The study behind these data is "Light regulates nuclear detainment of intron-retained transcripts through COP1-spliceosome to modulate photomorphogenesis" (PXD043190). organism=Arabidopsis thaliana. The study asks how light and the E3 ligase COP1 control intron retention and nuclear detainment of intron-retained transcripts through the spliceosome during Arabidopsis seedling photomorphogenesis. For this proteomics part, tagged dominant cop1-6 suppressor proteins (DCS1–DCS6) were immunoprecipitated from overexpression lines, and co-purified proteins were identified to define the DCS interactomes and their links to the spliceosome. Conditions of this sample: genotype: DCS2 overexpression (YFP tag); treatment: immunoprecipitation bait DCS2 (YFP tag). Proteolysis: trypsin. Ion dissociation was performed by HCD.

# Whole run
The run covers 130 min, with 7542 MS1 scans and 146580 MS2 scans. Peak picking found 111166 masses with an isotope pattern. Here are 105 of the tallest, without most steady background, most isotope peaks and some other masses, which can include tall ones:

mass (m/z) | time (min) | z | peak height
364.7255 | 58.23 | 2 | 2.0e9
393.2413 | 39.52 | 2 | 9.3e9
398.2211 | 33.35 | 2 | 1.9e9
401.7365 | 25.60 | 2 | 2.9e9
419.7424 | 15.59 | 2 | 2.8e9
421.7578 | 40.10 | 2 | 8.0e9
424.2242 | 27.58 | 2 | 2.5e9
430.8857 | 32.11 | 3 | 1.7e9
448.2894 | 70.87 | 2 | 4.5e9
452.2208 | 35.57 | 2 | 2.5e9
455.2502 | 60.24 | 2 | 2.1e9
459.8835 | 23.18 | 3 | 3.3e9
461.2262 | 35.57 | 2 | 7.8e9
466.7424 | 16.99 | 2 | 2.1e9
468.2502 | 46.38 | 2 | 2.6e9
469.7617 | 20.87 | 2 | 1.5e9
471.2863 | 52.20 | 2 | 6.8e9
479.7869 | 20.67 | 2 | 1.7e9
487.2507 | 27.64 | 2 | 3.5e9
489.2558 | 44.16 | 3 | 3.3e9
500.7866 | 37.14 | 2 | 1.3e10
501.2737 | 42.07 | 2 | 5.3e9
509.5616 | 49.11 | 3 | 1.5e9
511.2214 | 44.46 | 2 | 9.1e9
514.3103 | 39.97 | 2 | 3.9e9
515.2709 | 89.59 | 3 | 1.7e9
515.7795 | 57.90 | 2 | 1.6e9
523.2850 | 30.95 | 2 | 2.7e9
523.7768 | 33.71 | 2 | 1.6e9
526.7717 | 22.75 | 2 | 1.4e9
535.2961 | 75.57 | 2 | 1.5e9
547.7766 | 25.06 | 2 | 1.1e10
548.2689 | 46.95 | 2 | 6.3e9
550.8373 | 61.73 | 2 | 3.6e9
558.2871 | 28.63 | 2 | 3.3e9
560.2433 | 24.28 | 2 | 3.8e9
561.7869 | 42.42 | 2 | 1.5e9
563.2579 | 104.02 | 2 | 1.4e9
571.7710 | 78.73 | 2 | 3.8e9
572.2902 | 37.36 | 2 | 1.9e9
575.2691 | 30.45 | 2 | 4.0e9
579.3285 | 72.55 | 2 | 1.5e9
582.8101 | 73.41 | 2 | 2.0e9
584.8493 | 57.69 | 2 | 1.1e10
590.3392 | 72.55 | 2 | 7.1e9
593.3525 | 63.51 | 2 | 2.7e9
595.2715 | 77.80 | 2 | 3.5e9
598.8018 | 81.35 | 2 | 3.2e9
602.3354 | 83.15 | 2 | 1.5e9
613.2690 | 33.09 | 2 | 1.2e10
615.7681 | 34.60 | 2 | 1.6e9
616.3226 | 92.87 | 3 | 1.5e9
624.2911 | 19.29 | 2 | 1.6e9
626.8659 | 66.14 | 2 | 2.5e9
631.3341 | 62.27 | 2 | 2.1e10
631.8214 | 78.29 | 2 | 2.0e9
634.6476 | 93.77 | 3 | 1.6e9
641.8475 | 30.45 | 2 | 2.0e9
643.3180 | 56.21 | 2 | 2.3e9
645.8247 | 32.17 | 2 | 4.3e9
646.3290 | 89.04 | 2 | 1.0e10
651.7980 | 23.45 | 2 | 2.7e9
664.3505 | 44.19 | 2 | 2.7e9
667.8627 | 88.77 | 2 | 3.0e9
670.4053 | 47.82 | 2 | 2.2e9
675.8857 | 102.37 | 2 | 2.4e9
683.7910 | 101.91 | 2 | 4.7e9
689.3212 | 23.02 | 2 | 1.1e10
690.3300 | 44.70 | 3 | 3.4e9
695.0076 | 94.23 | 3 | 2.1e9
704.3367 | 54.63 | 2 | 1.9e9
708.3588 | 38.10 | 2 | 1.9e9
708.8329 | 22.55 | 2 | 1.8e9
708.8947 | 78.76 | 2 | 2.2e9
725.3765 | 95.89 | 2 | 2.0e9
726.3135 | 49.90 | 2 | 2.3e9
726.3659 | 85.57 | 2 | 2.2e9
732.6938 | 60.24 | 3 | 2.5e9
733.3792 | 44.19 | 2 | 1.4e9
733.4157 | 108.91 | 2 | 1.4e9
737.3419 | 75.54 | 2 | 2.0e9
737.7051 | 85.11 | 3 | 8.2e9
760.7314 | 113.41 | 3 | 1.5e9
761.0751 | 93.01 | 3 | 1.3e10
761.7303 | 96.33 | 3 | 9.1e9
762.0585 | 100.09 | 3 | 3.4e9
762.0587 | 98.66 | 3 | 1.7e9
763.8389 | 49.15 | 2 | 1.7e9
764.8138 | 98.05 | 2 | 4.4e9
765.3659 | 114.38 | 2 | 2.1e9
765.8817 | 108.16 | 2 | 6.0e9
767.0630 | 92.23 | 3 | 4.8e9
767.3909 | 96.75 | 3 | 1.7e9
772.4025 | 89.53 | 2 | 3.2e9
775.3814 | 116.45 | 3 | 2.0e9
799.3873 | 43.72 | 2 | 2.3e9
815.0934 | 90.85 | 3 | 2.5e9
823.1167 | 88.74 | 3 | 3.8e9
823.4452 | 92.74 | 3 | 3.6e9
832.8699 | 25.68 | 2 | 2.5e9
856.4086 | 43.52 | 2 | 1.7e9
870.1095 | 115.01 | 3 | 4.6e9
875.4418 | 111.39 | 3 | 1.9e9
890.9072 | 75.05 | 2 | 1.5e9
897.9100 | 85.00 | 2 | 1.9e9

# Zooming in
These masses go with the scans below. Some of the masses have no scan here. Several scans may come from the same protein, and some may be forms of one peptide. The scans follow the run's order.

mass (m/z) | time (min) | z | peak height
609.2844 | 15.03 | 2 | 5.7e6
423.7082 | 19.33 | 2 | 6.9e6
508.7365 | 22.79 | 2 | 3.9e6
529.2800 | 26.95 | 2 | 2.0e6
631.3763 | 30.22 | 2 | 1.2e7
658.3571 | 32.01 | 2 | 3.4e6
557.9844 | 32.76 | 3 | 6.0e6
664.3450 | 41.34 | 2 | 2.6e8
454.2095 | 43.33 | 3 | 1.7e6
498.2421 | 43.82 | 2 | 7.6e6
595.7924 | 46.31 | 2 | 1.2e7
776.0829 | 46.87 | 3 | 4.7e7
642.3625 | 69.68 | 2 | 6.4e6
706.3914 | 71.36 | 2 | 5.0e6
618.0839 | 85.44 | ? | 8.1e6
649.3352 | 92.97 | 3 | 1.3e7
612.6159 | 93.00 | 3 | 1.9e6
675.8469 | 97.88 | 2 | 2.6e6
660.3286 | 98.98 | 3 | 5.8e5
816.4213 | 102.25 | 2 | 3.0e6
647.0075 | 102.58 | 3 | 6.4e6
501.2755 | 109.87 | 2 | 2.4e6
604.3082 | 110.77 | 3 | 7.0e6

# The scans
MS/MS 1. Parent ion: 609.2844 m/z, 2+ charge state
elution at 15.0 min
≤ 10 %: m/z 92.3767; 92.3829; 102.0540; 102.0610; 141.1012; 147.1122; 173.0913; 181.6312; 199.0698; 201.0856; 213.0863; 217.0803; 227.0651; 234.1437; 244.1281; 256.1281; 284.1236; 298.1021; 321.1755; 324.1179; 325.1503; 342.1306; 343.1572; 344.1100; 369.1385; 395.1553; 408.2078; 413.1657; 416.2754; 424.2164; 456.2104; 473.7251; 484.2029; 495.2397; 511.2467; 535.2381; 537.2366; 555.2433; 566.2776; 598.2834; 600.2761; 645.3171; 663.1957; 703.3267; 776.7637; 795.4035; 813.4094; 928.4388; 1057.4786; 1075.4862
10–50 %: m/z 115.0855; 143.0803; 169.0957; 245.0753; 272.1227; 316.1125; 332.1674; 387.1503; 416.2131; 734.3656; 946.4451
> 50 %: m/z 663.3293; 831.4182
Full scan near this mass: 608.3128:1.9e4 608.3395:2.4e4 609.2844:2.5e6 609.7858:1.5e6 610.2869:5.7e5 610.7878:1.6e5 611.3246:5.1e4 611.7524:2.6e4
Call: AAEDPAPASSSSK (confidence 99%)
Protein: Photosystem I reaction center subunit IV A, chloroplastic (PSAE1, Q9S831)
Fragment assignments: immonium E (102.0540), a2 (115.0855), int PA-CO (141.1012), b2 (143.0803), y1 (147.1122), int PA (169.0957), int AE-CO (173.0913), int AE (201.0856), int DP (213.0863), int ED-CO (217.0803), int ED-H2O (227.0651), y2 (234.1437), a3 (244.1281), int ED (245.0753), int PAS (256.1281), b3 (272.1227), int DPA (284.1236), int AED-H2O (298.1021), int AED (316.1125), y3 (321.1755), int EDP-H2O (324.1179), y7++ (332.1674), int EDP (342.1306), int PASS (343.1572), b4-H2O (369.1385), b4 (387.1503), y4 (408.2078), int AEDP (413.1657), y9++ (416.2131), int PAPAS (424.2164), a5 (456.2104), y10++ (473.7251), b5 (484.2029), y5 (495.2397), int PAPASS (511.2467), b6 (555.2433), y6 (566.2776), p-H2O++ (600.2761), y7-H2O (645.3171), y7 (663.3293), y8 (734.3656), y9-H2O (813.4094), y9 (831.4182), y10-H2O (928.4388), y10 (946.4451), y11-H2O (1057.4786), y11 (1075.4862)

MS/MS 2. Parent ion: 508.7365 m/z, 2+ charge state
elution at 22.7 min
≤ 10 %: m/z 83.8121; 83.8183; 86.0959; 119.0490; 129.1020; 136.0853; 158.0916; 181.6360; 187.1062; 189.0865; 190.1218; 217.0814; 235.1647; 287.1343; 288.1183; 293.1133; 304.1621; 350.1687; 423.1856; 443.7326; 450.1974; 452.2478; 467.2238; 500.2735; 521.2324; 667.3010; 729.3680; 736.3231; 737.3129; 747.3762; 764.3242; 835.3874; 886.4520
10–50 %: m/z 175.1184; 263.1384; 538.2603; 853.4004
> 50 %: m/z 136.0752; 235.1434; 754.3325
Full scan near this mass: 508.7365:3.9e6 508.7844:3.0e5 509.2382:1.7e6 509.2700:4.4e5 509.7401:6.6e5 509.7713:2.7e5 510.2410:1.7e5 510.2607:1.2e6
Call: YVSEAYER (confidence 99%)
Protein: Protein STRICTOSIDINE SYNTHASE-LIKE 9 (SSL9, Q9M1J6)
Fragment assignments: immonium Y (136.0752), y1-NH3 (158.0916), y1 (175.1184), int VS (187.1062), int SE-CO (189.0865), int SE (217.0814), a2 (235.1434), b2 (263.1384), y2-NH3 (287.1343), int SEA (288.1183), int YE (293.1133), y2 (304.1621), b3 (350.1687), y3-NH3 (450.1974), y3 (467.2238), y4-NH3 (521.2324), y4 (538.2603), y5 (667.3010), y6-H2O (736.3231), y6-NH3 (737.3129), y6 (754.3325), y7-H2O (835.3874), y7 (853.4004)

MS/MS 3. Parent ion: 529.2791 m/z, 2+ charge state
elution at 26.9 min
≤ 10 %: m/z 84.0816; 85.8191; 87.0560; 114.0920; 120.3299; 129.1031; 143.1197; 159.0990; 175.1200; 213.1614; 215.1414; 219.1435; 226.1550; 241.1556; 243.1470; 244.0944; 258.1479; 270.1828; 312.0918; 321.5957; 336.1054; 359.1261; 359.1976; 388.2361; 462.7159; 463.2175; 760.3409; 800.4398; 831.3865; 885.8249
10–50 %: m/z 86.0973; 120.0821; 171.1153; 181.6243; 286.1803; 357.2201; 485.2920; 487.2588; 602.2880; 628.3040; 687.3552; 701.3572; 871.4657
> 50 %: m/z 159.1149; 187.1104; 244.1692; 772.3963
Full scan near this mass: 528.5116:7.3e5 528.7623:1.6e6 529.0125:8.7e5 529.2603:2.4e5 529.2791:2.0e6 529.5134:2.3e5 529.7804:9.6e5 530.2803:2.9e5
Call: SVVAVDQDPK (confidence 99%)
Protein: Photosystem I reaction center subunit IV A, chloroplastic (PSAE1, Q9S831) (or a close relative)
Fragment assignments: immonium K-NH3 (84.0816), y1-H2O (129.1031), int VA-CO (143.1197), a2 (159.1149), int VA (171.1153), b2 (187.1104), int DQ (244.0944), y2 (244.1692), int VVA (270.1828), b3 (286.1803), b4 (357.2201), int DQD (359.1261), y3 (359.1976), y4 (487.2588), y5 (602.2880), y6 (701.3572), y7 (772.3963), y8 (871.4657)

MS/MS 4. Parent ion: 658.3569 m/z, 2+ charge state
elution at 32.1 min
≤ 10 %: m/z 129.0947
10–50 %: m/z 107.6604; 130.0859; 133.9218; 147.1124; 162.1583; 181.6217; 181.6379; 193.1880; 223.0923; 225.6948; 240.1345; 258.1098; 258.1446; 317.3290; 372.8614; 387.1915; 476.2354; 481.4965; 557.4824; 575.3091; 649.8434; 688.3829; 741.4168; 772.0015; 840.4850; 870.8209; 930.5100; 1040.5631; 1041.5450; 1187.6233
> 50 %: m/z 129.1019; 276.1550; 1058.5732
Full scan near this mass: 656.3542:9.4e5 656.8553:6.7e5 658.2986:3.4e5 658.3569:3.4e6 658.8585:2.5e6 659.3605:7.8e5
Call: KEQELLVAEEK (confidence 99%)
Protein: Protein CROWDED NUCLEI 4 (CRWN4, Q9FLH0)
Fragment assignments: y1-H2O (129.1019), y1-NH3 (130.0859), y1 (147.1124), b2-H2O (240.1345), int EQ (258.1098), b2 (258.1446), y2 (276.1550), y3-H2O (387.1915), y4 (476.2354), y5 (575.3091), p-NH3++ (649.8434), y6 (688.3829), b6 (741.4168), b7 (840.4850), y8 (930.5100), b9 (1040.5631), y9-NH3 (1041.5450), y9 (1058.5732), y10 (1187.6233)

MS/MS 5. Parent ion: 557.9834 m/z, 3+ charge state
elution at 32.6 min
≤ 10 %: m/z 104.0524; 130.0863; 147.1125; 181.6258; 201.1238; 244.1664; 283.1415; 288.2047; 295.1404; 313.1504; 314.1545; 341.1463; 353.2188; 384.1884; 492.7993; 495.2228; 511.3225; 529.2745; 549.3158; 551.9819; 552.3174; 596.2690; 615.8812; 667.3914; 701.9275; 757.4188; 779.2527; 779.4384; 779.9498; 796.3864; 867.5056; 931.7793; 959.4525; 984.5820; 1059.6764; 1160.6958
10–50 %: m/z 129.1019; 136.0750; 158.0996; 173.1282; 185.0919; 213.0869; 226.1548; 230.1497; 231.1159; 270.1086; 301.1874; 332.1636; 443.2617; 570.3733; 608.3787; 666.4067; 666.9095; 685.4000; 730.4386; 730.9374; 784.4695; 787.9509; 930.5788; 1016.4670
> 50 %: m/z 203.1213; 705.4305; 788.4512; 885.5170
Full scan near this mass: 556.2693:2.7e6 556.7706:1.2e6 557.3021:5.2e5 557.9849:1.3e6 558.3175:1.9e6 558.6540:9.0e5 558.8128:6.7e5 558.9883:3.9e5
Call: PDGATATKPKPPPIGPK (confidence 99%)
Protein: Photosystem I reaction center subunit IV A, chloroplastic (PSAE1, Q9S831)
Fragment assignments: y1-H2O (129.1019), y1-NH3 (130.0863), y1 (147.1125), a2 (185.0919), b2 (213.0869), y2-H2O (226.1548), y2 (244.1664), b3 (270.1086), y3 (301.1874), a4 (313.1504), b4 (341.1463), y7++ (353.2188), b6-H2O (495.2228), y5 (511.3225), p-H2O+++ (551.9819), p-NH3+++ (552.3174), b7-H2O (596.2690), y6 (608.3787), y12++ (615.8812), y13++ (666.4067), y13++ M+1 (666.9095), y14++ (701.9275), y7 (705.4305), y15++ (730.4386), y15++ M+1 (730.9374), y16-NH3++ (779.4384), y16++ (787.9509), y16++ M+1 (788.4512), y9 (930.5788)

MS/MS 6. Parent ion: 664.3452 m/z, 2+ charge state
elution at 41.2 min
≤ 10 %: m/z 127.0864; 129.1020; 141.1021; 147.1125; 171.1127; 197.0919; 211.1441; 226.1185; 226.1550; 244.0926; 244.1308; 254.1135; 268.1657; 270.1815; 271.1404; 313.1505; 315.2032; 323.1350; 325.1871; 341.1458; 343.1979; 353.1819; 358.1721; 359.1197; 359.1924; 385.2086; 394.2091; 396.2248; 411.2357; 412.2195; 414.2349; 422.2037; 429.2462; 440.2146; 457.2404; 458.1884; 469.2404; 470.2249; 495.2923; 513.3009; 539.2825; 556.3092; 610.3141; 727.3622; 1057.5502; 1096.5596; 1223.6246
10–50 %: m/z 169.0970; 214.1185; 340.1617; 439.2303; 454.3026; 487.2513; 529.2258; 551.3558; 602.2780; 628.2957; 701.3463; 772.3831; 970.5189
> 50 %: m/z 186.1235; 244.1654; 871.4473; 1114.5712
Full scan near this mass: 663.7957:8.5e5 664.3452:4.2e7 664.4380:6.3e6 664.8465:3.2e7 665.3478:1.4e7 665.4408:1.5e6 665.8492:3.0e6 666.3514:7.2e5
Relative to scan 3, the neutral mass is about 270.13 Da heavier. Shared peaks include that scan's y2, y3, y4, y5, y6, y7 and y8. Moved by the same mass: that scan's b2 to 457.2404 (b5 here), b3 to 556.3092 (b6 here).
Call: NVGSVVAVDQDPK (confidence 99%)
Protein: Photosystem I reaction center subunit IV A, chloroplastic (PSAE1, Q9S831) (or a close relative)
Fragment assignments: y1-H2O (129.1020), y1 (147.1125), int VA (171.1127), a2 (186.1235), b2-NH3 (197.0919), b2 (214.1185), int VGS-H2O (226.1185), y2-H2O (226.1550), int DQ (244.0926), int VGS (244.1308), y2 (244.1654), b3-NH3 (254.1135), int VVA (270.1815), b3 (271.1404), b4-H2O (340.1617), b4-NH3 (341.1458), int VGSV (343.1979), b4 (358.1721), int DQD (359.1197), y3 (359.1924), int VAVD (385.2086), a5 (429.2462), b5-H2O (439.2303), b5-NH3 (440.2146), b5 (457.2404), int VDQD (458.1884), y4-H2O (469.2404), y4-NH3 (470.2249), y4 (487.2513), b6-NH3 (539.2825), b6 (556.3092), y5 (602.2780), b7-NH3 (610.3141), y6 (701.3463), y7 (772.3831), y8 (871.4473), y9 (970.5189), y10 (1057.5502), y11-H2O (1096.5596), y11 (1114.5712)

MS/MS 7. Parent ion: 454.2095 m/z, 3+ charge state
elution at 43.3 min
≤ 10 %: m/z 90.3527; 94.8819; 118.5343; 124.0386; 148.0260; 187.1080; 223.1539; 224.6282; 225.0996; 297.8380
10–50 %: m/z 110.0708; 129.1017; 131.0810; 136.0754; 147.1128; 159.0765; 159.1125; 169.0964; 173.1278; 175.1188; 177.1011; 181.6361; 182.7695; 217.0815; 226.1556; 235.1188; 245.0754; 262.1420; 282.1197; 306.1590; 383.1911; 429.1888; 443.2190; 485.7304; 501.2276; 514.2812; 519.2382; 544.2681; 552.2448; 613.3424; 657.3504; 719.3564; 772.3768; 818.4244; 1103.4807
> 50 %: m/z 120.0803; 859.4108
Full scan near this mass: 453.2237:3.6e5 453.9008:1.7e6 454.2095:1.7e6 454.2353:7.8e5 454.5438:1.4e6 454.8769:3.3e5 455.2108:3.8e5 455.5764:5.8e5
Call: ASVDESDLTHMR (confidence 99%)
Protein: Protein CROWDED NUCLEI 4 (CRWN4, Q9FLH0)
Fragment assignments: immonium H (110.0708), a2 (131.0810), b2 (159.0765), y1 (175.1188), y2 (306.1590), y3 (443.2190), y4 (544.2681), y9++ (552.2448), y5 (657.3504), y6 (772.3768), y7 (859.4108), y9 (1103.4807)

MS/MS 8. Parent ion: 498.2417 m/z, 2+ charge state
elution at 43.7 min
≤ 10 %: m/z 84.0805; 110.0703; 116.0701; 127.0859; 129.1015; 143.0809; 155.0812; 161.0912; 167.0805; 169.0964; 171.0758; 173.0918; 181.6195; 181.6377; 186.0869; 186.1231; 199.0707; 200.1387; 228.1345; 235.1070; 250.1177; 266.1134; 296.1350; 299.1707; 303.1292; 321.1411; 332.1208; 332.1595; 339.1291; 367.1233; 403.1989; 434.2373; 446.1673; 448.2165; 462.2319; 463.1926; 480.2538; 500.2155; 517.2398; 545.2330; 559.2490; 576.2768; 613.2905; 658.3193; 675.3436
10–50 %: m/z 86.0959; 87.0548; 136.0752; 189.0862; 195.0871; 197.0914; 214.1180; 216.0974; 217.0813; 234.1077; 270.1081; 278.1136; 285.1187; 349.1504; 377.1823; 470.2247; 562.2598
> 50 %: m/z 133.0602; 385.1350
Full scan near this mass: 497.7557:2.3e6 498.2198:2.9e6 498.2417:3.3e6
Call: VNYANISTN (confidence 99%)
Protein: Photosystem I reaction center subunit IV A, chloroplastic (PSAE1, Q9S831) (or a close relative)
Fragment assignments: immonium L/I (86.0959), immonium N (87.0548), y1 (133.0602), immonium Y (136.0752), int ST-CO (161.0912), int ST-H2O (171.0758), int AN (186.0869), a2 (186.1231), int ST (189.0862), b2-NH3 (197.0914), int NI-CO (200.1387), b2 (214.1180), y2-H2O (216.0974), y2-NH3 (217.0813), int NI (228.1345), y2 (234.1077), int YA (235.1070), int NY-CO (250.1177), int NY (278.1136), int ANI (299.1707), y3-H2O (303.1292), y3 (321.1411), int NYA (349.1504), b3 (377.1823), b4 (448.2165), int YANI (462.2319), int NYAN (463.1926), b5-NH3 (545.2330), b5 (562.2598), b6-NH3 (658.3193), b6 (675.3436)

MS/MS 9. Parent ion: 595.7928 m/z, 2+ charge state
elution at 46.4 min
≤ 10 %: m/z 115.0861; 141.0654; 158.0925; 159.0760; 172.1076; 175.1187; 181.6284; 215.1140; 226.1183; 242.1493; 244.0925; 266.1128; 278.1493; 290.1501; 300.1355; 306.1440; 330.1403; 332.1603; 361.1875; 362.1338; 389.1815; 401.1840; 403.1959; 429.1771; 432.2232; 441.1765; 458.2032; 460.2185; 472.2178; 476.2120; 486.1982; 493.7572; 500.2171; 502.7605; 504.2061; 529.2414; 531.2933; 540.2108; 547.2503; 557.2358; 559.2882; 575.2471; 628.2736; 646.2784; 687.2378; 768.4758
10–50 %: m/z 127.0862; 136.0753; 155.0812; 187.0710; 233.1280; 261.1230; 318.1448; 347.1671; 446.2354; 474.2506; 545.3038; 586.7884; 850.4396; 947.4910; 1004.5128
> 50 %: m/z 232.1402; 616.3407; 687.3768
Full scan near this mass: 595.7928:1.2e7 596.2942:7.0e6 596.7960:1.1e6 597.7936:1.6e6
Call: GEGPYAAVVDGR (confidence 99%)
Protein: Protein STRICTOSIDINE SYNTHASE-LIKE 9 (SSL9, Q9M1J6)
Fragment assignments: int GP-CO (127.0862), immonium Y (136.0753), int GP (155.0812), y1-NH3 (158.0925), a2 (159.0760), y1 (175.1187), b2 (187.0710), y2-NH3 (215.1140), y2 (232.1402), int PY-CO (233.1280), int AAV (242.1493), b3 (244.0925), int PY (261.1230), int YAA (306.1440), int GPY (318.1448), y3-NH3 (330.1403), int PYA (332.1603), y3 (347.1671), int GPYA (389.1815), int PYAA (403.1959), y4 (446.2354), y9++ (474.2506), a5 (476.2120), b5-H2O (486.1982), y10-H2O++ (493.7572), y10++ (502.7605), b5 (504.2061), y5 (545.3038), a6 (547.2503), b6-H2O (557.2358), b6 (575.2471), p-H2O++ (586.7884), y6 (616.3407), b7-H2O (628.2736), b7 (646.2784), y7 (687.3768), y8 (850.4396), y9 (947.4910), y10 (1004.5128)

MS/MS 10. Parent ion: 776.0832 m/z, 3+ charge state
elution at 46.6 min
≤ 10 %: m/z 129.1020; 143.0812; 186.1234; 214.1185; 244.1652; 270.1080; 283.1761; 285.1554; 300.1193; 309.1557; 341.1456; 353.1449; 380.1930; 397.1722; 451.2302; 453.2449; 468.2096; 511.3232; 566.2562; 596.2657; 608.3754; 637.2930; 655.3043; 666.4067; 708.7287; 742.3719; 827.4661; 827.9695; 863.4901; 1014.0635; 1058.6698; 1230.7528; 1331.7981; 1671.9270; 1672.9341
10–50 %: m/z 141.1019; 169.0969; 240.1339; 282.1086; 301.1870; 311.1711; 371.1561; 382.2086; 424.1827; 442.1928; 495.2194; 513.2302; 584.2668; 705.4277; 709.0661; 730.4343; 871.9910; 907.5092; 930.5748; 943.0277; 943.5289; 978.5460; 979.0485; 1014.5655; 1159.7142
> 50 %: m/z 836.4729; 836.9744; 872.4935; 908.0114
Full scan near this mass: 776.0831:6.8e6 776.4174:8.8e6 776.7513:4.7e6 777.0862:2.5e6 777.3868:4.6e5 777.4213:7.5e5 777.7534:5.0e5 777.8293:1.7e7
Compared with scan 5, this peptide measures about 654.30 Da heavier. Recurring here: that scan's y2, y3, y5, y6, y7, y9, y13++ and y15++. Shifted by that mass, divided by the ion's charge: that scan's y12++ to 943.0277 (y20++ here).
Call: DSPAAAAAPDGATATKPKPPPIGPK (confidence 99%)
Protein: Photosystem I reaction center subunit IV A, chloroplastic (PSAE1, Q9S831)
Fragment assignments: y1-H2O (129.1020), int PA-CO (141.1019), int AA (143.0812), int PA (169.0969), int AAA (214.1185), int PAA (240.1339), y2 (244.1652), int PDG (270.1080), b3-H2O (282.1086), y3-H2O (283.1761), int AAAA (285.1554), b3 (300.1193), y3 (301.1870), int PAAA (311.1711), int APDG (341.1456), b4-H2O (353.1449), b4 (371.1561), int PAAAA (382.2086), b5-H2O (424.1827), b5 (442.1928), int PAAAAA (453.2449), b6-H2O (495.2194), y5 (511.3232), b6 (513.2302), b7-H2O (566.2562), b7 (584.2668), y6 (608.3754), b8-H2O (637.2930), b8 (655.3043), y13++ (666.4067), y7 (705.4277), y23+++ (708.7287), y15++ (730.4343), y17-H2O++ (827.4661), y17-H2O++ M+1 (827.9695), y17++ (836.4729), y17++ M+1 (836.9744), y18++ (871.9910), y18++ M+1 (872.4935), y19++ (907.5092), y19++ M+1 (908.0114), y9 (930.5748), y20++ (943.0277), y20++ M+1 (943.5289), y21++ (978.5460), y21++ M+1 (979.0485), y22++ (1014.0635), y22++ M+1 (1014.5655), y10 (1058.6698), y11 (1159.7142), y12 (1230.7528), y13 (1331.7981), y17 (1671.9270), y17 M+1 (1672.9341)

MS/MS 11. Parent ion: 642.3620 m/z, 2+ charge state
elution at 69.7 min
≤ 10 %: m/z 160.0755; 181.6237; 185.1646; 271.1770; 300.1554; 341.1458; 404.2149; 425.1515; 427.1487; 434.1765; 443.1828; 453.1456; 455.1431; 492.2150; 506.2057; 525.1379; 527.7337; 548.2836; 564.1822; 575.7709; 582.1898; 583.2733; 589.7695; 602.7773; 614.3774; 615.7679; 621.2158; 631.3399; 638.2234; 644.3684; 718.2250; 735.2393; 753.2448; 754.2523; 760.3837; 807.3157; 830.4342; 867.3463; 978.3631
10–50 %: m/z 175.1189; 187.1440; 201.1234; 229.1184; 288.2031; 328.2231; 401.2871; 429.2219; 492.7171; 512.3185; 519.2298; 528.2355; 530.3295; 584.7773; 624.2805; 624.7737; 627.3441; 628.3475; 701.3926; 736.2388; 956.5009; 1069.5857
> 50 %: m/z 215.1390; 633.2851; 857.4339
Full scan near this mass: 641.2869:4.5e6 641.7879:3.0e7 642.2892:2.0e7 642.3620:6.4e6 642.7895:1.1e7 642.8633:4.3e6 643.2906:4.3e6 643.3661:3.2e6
Call: TLIVPENLEGAK (confidence 99%)
Protein: Protein STRICTOSIDINE SYNTHASE-LIKE 9 (SSL9, Q9M1J6)
Fragment assignments: a2 (187.1440), y2-NH3 (201.1234), b2 (215.1390), int LEG (300.1554), b3 (328.2231), int PEN (341.1458), y4 (404.2149), y8++ (429.2219), int PENLE (583.2733), y6 (631.3399), y7 (760.3837), y8 (857.4339), y9 (956.5009), y10 (1069.5857)

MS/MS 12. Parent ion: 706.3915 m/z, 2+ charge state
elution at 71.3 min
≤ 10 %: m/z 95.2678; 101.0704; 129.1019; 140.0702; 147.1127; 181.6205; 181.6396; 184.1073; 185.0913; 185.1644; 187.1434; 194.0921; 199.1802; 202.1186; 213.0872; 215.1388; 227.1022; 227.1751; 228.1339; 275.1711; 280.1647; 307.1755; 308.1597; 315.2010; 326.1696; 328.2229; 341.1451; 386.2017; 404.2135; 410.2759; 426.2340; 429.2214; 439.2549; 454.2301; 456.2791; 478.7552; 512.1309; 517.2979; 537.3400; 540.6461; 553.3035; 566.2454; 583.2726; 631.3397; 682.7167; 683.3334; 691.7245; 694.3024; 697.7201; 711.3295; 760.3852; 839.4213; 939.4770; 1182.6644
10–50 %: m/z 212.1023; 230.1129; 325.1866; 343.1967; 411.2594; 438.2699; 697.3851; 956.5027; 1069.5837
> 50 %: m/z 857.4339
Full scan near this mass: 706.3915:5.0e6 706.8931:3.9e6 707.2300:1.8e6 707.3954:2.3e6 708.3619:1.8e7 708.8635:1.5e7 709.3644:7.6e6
Relative to scan 11, this peptide measures about 128.06 Da heavier. Shared peaks include scan 11's y4, y6, y7, y8, y8++, y9 and y10. Shifted by that mass: that scan's b2 to 343.1967 (b3 here), b3 to 456.2791 (b4 here).
Call: QTLIVPENLEGAK (confidence 99%)
Protein: Protein STRICTOSIDINE SYNTHASE-LIKE 9 (SSL9, Q9M1J6)
Fragment assignments: a1 (101.0704), y1-H2O (129.1019), y1 (147.1127), int TL-CO (187.1434), int LI-CO (199.1802), a2 (202.1186), b2-H2O (212.1023), b2-NH3 (213.0872), int TL (215.1388), int PE (227.1022), int LI (227.1751), int NL (228.1339), b2 (230.1129), y3 (275.1711), a3 (315.2010), b3-H2O (325.1866), b3-NH3 (326.1696), int TLI (328.2229), int PEN (341.1451), b3 (343.1967), y4-H2O (386.2017), y4 (404.2135), y8++ (429.2214), b4-H2O (438.2699), b4-NH3 (439.2549), int PENL (454.2301), b4 (456.2791), y9++ (478.7552), y5 (517.2979), b5-H2O (537.3400), int PENLE (583.2726), y6 (631.3397), p-H2O++ (697.3851), y7 (760.3852), y8-H2O (839.4213), y8 (857.4339), y9-NH3 (939.4770), y9 (956.5027), y10 (1069.5837), y11 (1182.6644)

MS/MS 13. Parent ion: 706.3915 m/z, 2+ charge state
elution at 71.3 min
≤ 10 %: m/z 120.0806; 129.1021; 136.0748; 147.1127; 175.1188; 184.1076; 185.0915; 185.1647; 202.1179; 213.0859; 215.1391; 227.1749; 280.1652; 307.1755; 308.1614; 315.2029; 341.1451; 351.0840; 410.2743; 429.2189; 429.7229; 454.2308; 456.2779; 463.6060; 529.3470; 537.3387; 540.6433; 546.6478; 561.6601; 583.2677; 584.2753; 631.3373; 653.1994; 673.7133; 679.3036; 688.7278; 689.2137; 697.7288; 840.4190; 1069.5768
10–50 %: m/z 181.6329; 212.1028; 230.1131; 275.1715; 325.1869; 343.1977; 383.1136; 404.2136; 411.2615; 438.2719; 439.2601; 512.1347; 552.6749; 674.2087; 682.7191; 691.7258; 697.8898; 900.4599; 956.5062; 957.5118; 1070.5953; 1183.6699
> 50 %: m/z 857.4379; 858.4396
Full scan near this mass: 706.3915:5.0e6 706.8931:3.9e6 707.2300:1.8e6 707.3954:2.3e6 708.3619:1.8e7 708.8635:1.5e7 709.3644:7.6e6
The same precursor as scan 12 and at about the same time. The peaks in common include that scan's y1, y3, y4, y6, y8, y8++, y9 and y10.
Call: QTLIVPENLEGAK (confidence 99%)
Protein: Protein STRICTOSIDINE SYNTHASE-LIKE 9 (SSL9, Q9M1J6)
Fragment assignments: y1-H2O (129.1021), y1 (147.1127), a2 (202.1179), b2-H2O (212.1028), b2-NH3 (213.0859), b2 (230.1131), y3 (275.1715), a3 (315.2029), b3-H2O (325.1869), int PEN (341.1451), b3 (343.1977), y4 (404.2136), y8++ (429.2189), y8++ M+1 (429.7229), b4-H2O (438.2719), b4-NH3 (439.2601), int PENL (454.2308), b4 (456.2779), b5-H2O (537.3387), int PENLE (583.2677), y6 (631.3373), p-NH3++ (697.8898), y8-NH3 (840.4190), y8 (857.4379), y9 (956.5062), y10 (1069.5768)

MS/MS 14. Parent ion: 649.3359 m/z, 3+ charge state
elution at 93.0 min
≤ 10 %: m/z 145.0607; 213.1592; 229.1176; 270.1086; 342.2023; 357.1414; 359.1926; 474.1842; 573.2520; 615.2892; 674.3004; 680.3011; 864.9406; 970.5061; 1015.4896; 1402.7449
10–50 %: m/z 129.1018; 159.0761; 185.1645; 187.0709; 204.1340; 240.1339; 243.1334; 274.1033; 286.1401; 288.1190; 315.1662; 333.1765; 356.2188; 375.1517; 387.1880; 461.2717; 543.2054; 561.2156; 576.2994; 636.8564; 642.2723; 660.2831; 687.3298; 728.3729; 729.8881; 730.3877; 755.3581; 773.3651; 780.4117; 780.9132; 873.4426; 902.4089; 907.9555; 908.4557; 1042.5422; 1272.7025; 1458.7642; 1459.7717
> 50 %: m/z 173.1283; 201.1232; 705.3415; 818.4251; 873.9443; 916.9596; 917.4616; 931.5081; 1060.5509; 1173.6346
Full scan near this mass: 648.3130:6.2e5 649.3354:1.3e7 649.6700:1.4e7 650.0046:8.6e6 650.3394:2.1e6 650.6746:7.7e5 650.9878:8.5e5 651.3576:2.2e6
Call: ISGETGEVLELLEDKEGK (confidence 99%)
Protein: Protein STRICTOSIDINE SYNTHASE-LIKE 9 (SSL9, Q9M1J6)
Fragment assignments: y1-H2O (129.1018), int SG (145.0607), int TG (159.0761), a2 (173.1283), int VL-CO (185.1645), int GE (187.0709), b2 (201.1232), y2 (204.1340), int VL (213.1592), int EV (229.1176), b3-H2O (240.1339), int LE (243.1334), int GET-H2O (270.1086), int SGE (274.1033), int GEV (286.1401), int GET (288.1190), y3-H2O (315.1662), y3 (333.1765), int EVL (342.2023), int LEL (356.2188), a4 (359.1926), int SGET (375.1517), b4 (387.1880), y4 (461.2717), y5 (576.2994), y11++ (636.8564), b7 (674.3004), y6-H2O (687.3298), y6 (705.3415), y13++ (729.8881), y13++ M+1 (730.3877), b8-H2O (755.3581), b8 (773.3651), y14++ (780.4117), y14++ M+1 (780.9132), y7 (818.4251), y16++ (873.4426), y16++ M+1 (873.9443), y17-H2O++ (907.9555), y17++ (916.9596), y17++ M+1 (917.4616), y8 (931.5081), b10 (1015.4896), y9-H2O (1042.5422), y9 (1060.5509), y10 (1173.6346), y11 (1272.7025), y13 (1458.7642), y13 M+1 (1459.7717)

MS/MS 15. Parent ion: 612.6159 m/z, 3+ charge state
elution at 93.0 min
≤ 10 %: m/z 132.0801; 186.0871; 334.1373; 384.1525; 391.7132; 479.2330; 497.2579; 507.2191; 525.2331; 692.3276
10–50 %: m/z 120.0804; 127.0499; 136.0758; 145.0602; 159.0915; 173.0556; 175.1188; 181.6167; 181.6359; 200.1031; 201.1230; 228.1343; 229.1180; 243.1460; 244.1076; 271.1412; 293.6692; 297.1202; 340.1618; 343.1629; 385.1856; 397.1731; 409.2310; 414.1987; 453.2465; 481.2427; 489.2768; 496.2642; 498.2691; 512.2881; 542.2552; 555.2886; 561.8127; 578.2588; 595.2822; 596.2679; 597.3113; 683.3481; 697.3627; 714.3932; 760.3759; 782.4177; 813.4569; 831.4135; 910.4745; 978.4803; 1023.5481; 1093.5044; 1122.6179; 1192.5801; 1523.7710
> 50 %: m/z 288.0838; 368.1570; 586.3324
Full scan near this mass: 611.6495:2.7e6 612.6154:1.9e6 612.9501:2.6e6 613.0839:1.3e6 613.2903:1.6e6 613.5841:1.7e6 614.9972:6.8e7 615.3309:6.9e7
Call: GDDLGWVDFAYTSPHR (confidence 99%)
Protein: Protein STRICTOSIDINE SYNTHASE-LIKE 9 (SSL9, Q9M1J6)
Fragment assignments: immonium F (120.0804), immonium Y (136.0758), a2 (145.0602), immonium W (159.0915), b2 (173.0556), y1 (175.1188), b3 (288.0838), int DFA (334.1373), y3 (409.2310), y4-NH3 (479.2330), y4 (496.2642), y5 (597.3113), y6 (760.3759), y7 (831.4135), y8 (978.4803), y9 (1093.5044), y10 (1192.5801)

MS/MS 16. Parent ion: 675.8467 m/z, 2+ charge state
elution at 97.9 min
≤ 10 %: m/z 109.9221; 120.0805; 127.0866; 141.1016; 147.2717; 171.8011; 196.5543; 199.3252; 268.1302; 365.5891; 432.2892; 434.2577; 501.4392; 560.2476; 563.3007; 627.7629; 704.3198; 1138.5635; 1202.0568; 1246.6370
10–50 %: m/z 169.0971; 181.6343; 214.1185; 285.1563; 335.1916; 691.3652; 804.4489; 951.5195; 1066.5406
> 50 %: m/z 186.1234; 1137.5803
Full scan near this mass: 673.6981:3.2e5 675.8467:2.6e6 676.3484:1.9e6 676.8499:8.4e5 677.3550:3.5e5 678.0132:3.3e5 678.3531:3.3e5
Call: NVADFLQEVTSK (confidence 99%)
Protein: ABC transporter G family member 32 (ABCG32, O81016)
Fragment assignments: immonium F (120.0805), a2 (186.1234), b2 (214.1185), b3-NH3 (268.1302), b3 (285.1563), y3 (335.1916), y4 (434.2577), y5 (563.3007), y6 (691.3652), y7 (804.4489), y8 (951.5195), y9 (1066.5406), y10 (1137.5803)

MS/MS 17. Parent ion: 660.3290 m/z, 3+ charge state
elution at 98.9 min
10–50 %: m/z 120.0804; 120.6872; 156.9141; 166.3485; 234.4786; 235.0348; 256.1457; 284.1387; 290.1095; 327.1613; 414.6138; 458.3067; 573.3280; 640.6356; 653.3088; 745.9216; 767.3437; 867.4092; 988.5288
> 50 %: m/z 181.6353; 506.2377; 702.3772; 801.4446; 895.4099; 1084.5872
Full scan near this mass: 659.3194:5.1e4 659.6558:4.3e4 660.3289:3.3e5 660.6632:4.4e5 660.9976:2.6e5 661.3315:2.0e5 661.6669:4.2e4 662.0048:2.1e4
Call: RSDFFNQPWVEDAVIR (confidence 99%)
Protein: SWI/SNF complex component SNF12 homolog (At5g14170, Q9FMT4)
Fragment assignments: immonium F (120.0804), int PW-CO (256.1457), int PW (284.1387), b5++ (327.1613), y4 (458.3067), b4 (506.2377), y5 (573.3280), b5 (653.3088), y6 (702.3772), b6 (767.3437), y7 (801.4446), a7 (867.4092), b7 (895.4099), y9 (1084.5872)

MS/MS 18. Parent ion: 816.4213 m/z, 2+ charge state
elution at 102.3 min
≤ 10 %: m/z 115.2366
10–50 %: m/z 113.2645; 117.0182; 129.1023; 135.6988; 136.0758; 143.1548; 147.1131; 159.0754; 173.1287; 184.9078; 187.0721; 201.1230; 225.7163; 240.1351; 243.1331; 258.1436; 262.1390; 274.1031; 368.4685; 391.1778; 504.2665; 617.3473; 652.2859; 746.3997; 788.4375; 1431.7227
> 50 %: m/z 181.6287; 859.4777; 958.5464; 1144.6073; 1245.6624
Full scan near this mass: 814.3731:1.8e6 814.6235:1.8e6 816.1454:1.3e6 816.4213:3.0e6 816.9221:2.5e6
Against scan 14, this peptide measures about 314.16 Da lighter. The peaks in common include that scan's b2. Moved by the same mass: scan 14's y4 to 147.1131 (y1 here), y5 to 262.1390 (y2 here), y6 to 391.1778 (y3 here), y7 to 504.2665 (y4 here), y8 to 617.3473 (y5 here).
Call: ISGETGEVLELLEDK (confidence 99%)
Protein: Protein STRICTOSIDINE SYNTHASE-LIKE 9 (SSL9, Q9M1J6)
Fragment assignments: y1-H2O (129.1023), y1 (147.1131), int TG (159.0754), a2 (173.1287), int GE (187.0721), b2 (201.1230), b3-H2O (240.1351), int LE (243.1331), b3 (258.1436), y2 (262.1390), int SGE (274.1031), y3 (391.1778), y4 (504.2665), y5 (617.3473), y6 (746.3997), y7 (859.4777), y8 (958.5464), y10 (1144.6073), y11 (1245.6624), y13 (1431.7227)

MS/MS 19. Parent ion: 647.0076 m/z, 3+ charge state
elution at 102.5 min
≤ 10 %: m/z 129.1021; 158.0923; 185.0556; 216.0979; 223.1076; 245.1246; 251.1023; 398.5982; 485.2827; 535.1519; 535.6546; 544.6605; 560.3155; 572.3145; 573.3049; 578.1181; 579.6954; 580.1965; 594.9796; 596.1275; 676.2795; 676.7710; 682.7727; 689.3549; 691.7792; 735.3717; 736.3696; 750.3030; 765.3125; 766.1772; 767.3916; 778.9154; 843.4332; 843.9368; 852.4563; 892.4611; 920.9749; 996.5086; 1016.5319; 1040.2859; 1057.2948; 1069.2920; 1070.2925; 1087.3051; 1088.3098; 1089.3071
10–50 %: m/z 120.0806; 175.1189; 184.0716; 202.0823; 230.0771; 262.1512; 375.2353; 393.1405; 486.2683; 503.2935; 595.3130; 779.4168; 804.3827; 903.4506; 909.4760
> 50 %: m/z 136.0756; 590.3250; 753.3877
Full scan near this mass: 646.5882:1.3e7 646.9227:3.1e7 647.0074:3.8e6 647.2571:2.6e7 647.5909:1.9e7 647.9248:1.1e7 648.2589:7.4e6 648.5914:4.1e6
Call: VGPEGGLAELIVDEAEGRK (confidence 90%)
Protein: Protein STRICTOSIDINE SYNTHASE-LIKE 9 (SSL9, Q9M1J6)
Fragment assignments: a2 (129.1021), y5 (560.3155), y17+++ (594.9796), y17+++ M+1 (595.3130), y6 (689.3549), y15++ (778.9154), y15++ M+1 (779.4168), y7 (804.3827), y16++ (843.4332), y16++ M+1 (843.9368), y8 (903.4506), y9 (1016.5319)

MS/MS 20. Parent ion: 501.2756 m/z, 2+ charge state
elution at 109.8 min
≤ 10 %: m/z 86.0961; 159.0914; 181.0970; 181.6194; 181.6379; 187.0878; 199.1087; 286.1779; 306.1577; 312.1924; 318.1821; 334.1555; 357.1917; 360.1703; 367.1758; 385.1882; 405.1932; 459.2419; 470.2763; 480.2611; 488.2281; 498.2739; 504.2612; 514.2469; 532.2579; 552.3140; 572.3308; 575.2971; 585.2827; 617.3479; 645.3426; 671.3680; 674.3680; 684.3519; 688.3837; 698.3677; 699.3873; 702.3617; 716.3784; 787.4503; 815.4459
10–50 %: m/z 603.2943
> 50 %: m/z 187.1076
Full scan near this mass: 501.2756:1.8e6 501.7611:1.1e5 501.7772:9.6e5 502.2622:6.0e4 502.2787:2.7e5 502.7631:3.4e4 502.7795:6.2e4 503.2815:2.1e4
Call: IPTWFAVPA (confidence 99%)
Protein: Protein STRICTOSIDINE SYNTHASE-LIKE 9 (SSL9, Q9M1J6)
Fragment assignments: immonium L/I (86.0961), immonium W (159.0914), int PT-H2O (181.0970), y2 (187.1076), int PT (199.1087), y3 (286.1779), b3 (312.1924), int FAV (318.1821), int WF (334.1555), int PTW-H2O (367.1758), int PTW (385.1882), int WFA (405.1932), a4 (470.2763), b4-H2O (480.2611), b4 (498.2739), int WFAV (504.2612), int PTWF (532.2579), int PTWFA (603.2943), a5 (617.3479), b5 (645.3426), a6 (688.3837), b6-H2O (698.3677), int PTWFAV (702.3617), b6 (716.3784), a7 (787.4503), b7 (815.4459)

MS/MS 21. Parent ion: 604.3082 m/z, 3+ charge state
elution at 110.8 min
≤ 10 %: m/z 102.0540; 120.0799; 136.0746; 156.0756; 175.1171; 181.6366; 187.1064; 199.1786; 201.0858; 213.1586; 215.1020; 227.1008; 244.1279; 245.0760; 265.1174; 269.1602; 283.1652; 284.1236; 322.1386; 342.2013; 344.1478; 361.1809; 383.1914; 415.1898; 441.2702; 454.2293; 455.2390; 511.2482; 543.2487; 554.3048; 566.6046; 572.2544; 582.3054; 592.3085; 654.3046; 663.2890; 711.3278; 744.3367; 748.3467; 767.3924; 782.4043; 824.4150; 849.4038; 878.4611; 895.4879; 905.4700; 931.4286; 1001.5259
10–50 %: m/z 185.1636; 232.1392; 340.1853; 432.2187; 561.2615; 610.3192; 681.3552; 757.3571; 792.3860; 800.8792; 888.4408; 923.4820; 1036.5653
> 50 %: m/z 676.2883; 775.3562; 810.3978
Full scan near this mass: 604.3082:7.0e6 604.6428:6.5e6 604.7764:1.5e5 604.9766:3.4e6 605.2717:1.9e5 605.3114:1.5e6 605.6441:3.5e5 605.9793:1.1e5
Compared with scan 19, the neutral mass is about 128.10 Da lighter. Moved by the same mass: scan 19's y5 to 432.2187 (y4 here), y6 to 561.2615 (y5 here), y7 to 676.2883 (y6 here), y8 to 775.3562 (y7 here), y9 to 888.4408 (y8 here).
Call: VGPEGGLAELIVDEAEGR (confidence 99%)
Protein: Protein STRICTOSIDINE SYNTHASE-LIKE 9 (SSL9, Q9M1J6)
Fragment assignments: immonium E (102.0540), y1 (175.1171), int IV-CO (185.1636), int VD-CO (187.1064), int AE (201.0858), int IV (213.1586), int VD (215.1020), int PE (227.1008), y2 (232.1392), int DE (245.0760), int GPE (284.1236), y3 (361.1809), b4 (383.1914), y4-NH3 (415.1898), y4 (432.2187), int LIVD (441.2702), int PEGGL (454.2293), y5-H2O (543.2487), y5 (561.2615), b7-H2O (592.3085), b7 (610.3192), y6 (676.2883), b8 (681.3552), y7 (775.3562), a9 (782.4043), b9-H2O (792.3860), b9 (810.3978), y8 (888.4408), a10 (895.4879), b10-H2O (905.4700), b10 (923.4820), y9 (1001.5259), b11 (1036.5653)

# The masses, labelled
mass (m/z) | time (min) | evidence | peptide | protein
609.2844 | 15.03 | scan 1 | AAEDPAPASSSSK | PSAE1
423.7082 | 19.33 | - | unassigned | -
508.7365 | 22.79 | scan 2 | YVSEAYER | SSL9
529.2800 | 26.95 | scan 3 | SVVAVDQDPK | PSAE1 (or a close relative)
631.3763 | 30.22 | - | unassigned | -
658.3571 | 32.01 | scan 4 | KEQELLVAEEK | CRWN4
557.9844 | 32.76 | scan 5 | PDGATATKPKPPPIGPK | PSAE1
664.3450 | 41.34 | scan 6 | NVGSVVAVDQDPK | PSAE1 (or a close relative)
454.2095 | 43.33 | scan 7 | ASVDESDLTHMR | CRWN4
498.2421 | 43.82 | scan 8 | VNYANISTN | PSAE1 (or a close relative)
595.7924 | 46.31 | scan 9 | GEGPYAAVVDGR | SSL9
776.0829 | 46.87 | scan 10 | DSPAAAAAPDGATATKPKPPPIGPK | PSAE1
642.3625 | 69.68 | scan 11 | TLIVPENLEGAK | SSL9
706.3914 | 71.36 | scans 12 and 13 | QTLIVPENLEGAK | SSL9
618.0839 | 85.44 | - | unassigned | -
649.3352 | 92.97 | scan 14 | ISGETGEVLELLEDKEGK | SSL9
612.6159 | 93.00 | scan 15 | GDDLGWVDFAYTSPHR | SSL9
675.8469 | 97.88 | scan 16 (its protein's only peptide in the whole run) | NVADFLQEVTSK | ABCG32 (rests on one peptide)
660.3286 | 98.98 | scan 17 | RSDFFNQPWVEDAVIR | At5g14170
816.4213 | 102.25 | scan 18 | ISGETGEVLELLEDK | SSL9
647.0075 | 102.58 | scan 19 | VGPEGGLAELIVDEAEGRK | SSL9
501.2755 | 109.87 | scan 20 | IPTWFAVPA | SSL9
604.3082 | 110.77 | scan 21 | VGPEGGLAELIVDEAEGR | SSL9

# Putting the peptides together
- Scans 1, 3, 5, 6, 8 and 10: 6 peptides of Photosystem I reaction center subunit IV A, chloroplastic (PSAE1, Q9S831). These scans cover residues 45-82, 99-111 and 123-131 of its 143 residues. 3 of the peptides could also come from a close relative.
- Scans 2, 9, 11, 12, 13, 14, 15, 18, 19, 20 and 21: 10 peptides of Protein STRICTOSIDINE SYNTHASE-LIKE 9 (SSL9, Q9M1J6). These scans cover residues 7-15, 26-38, 63-74, 80-95, 134-152, 321-338 and 342-349 of its 370 residues.
- Scans 4 and 7: 2 peptides of Protein CROWDED NUCLEI 4 (CRWN4, Q9FLH0). These scans cover residues 99-110 and 329-339 of its 1010 residues.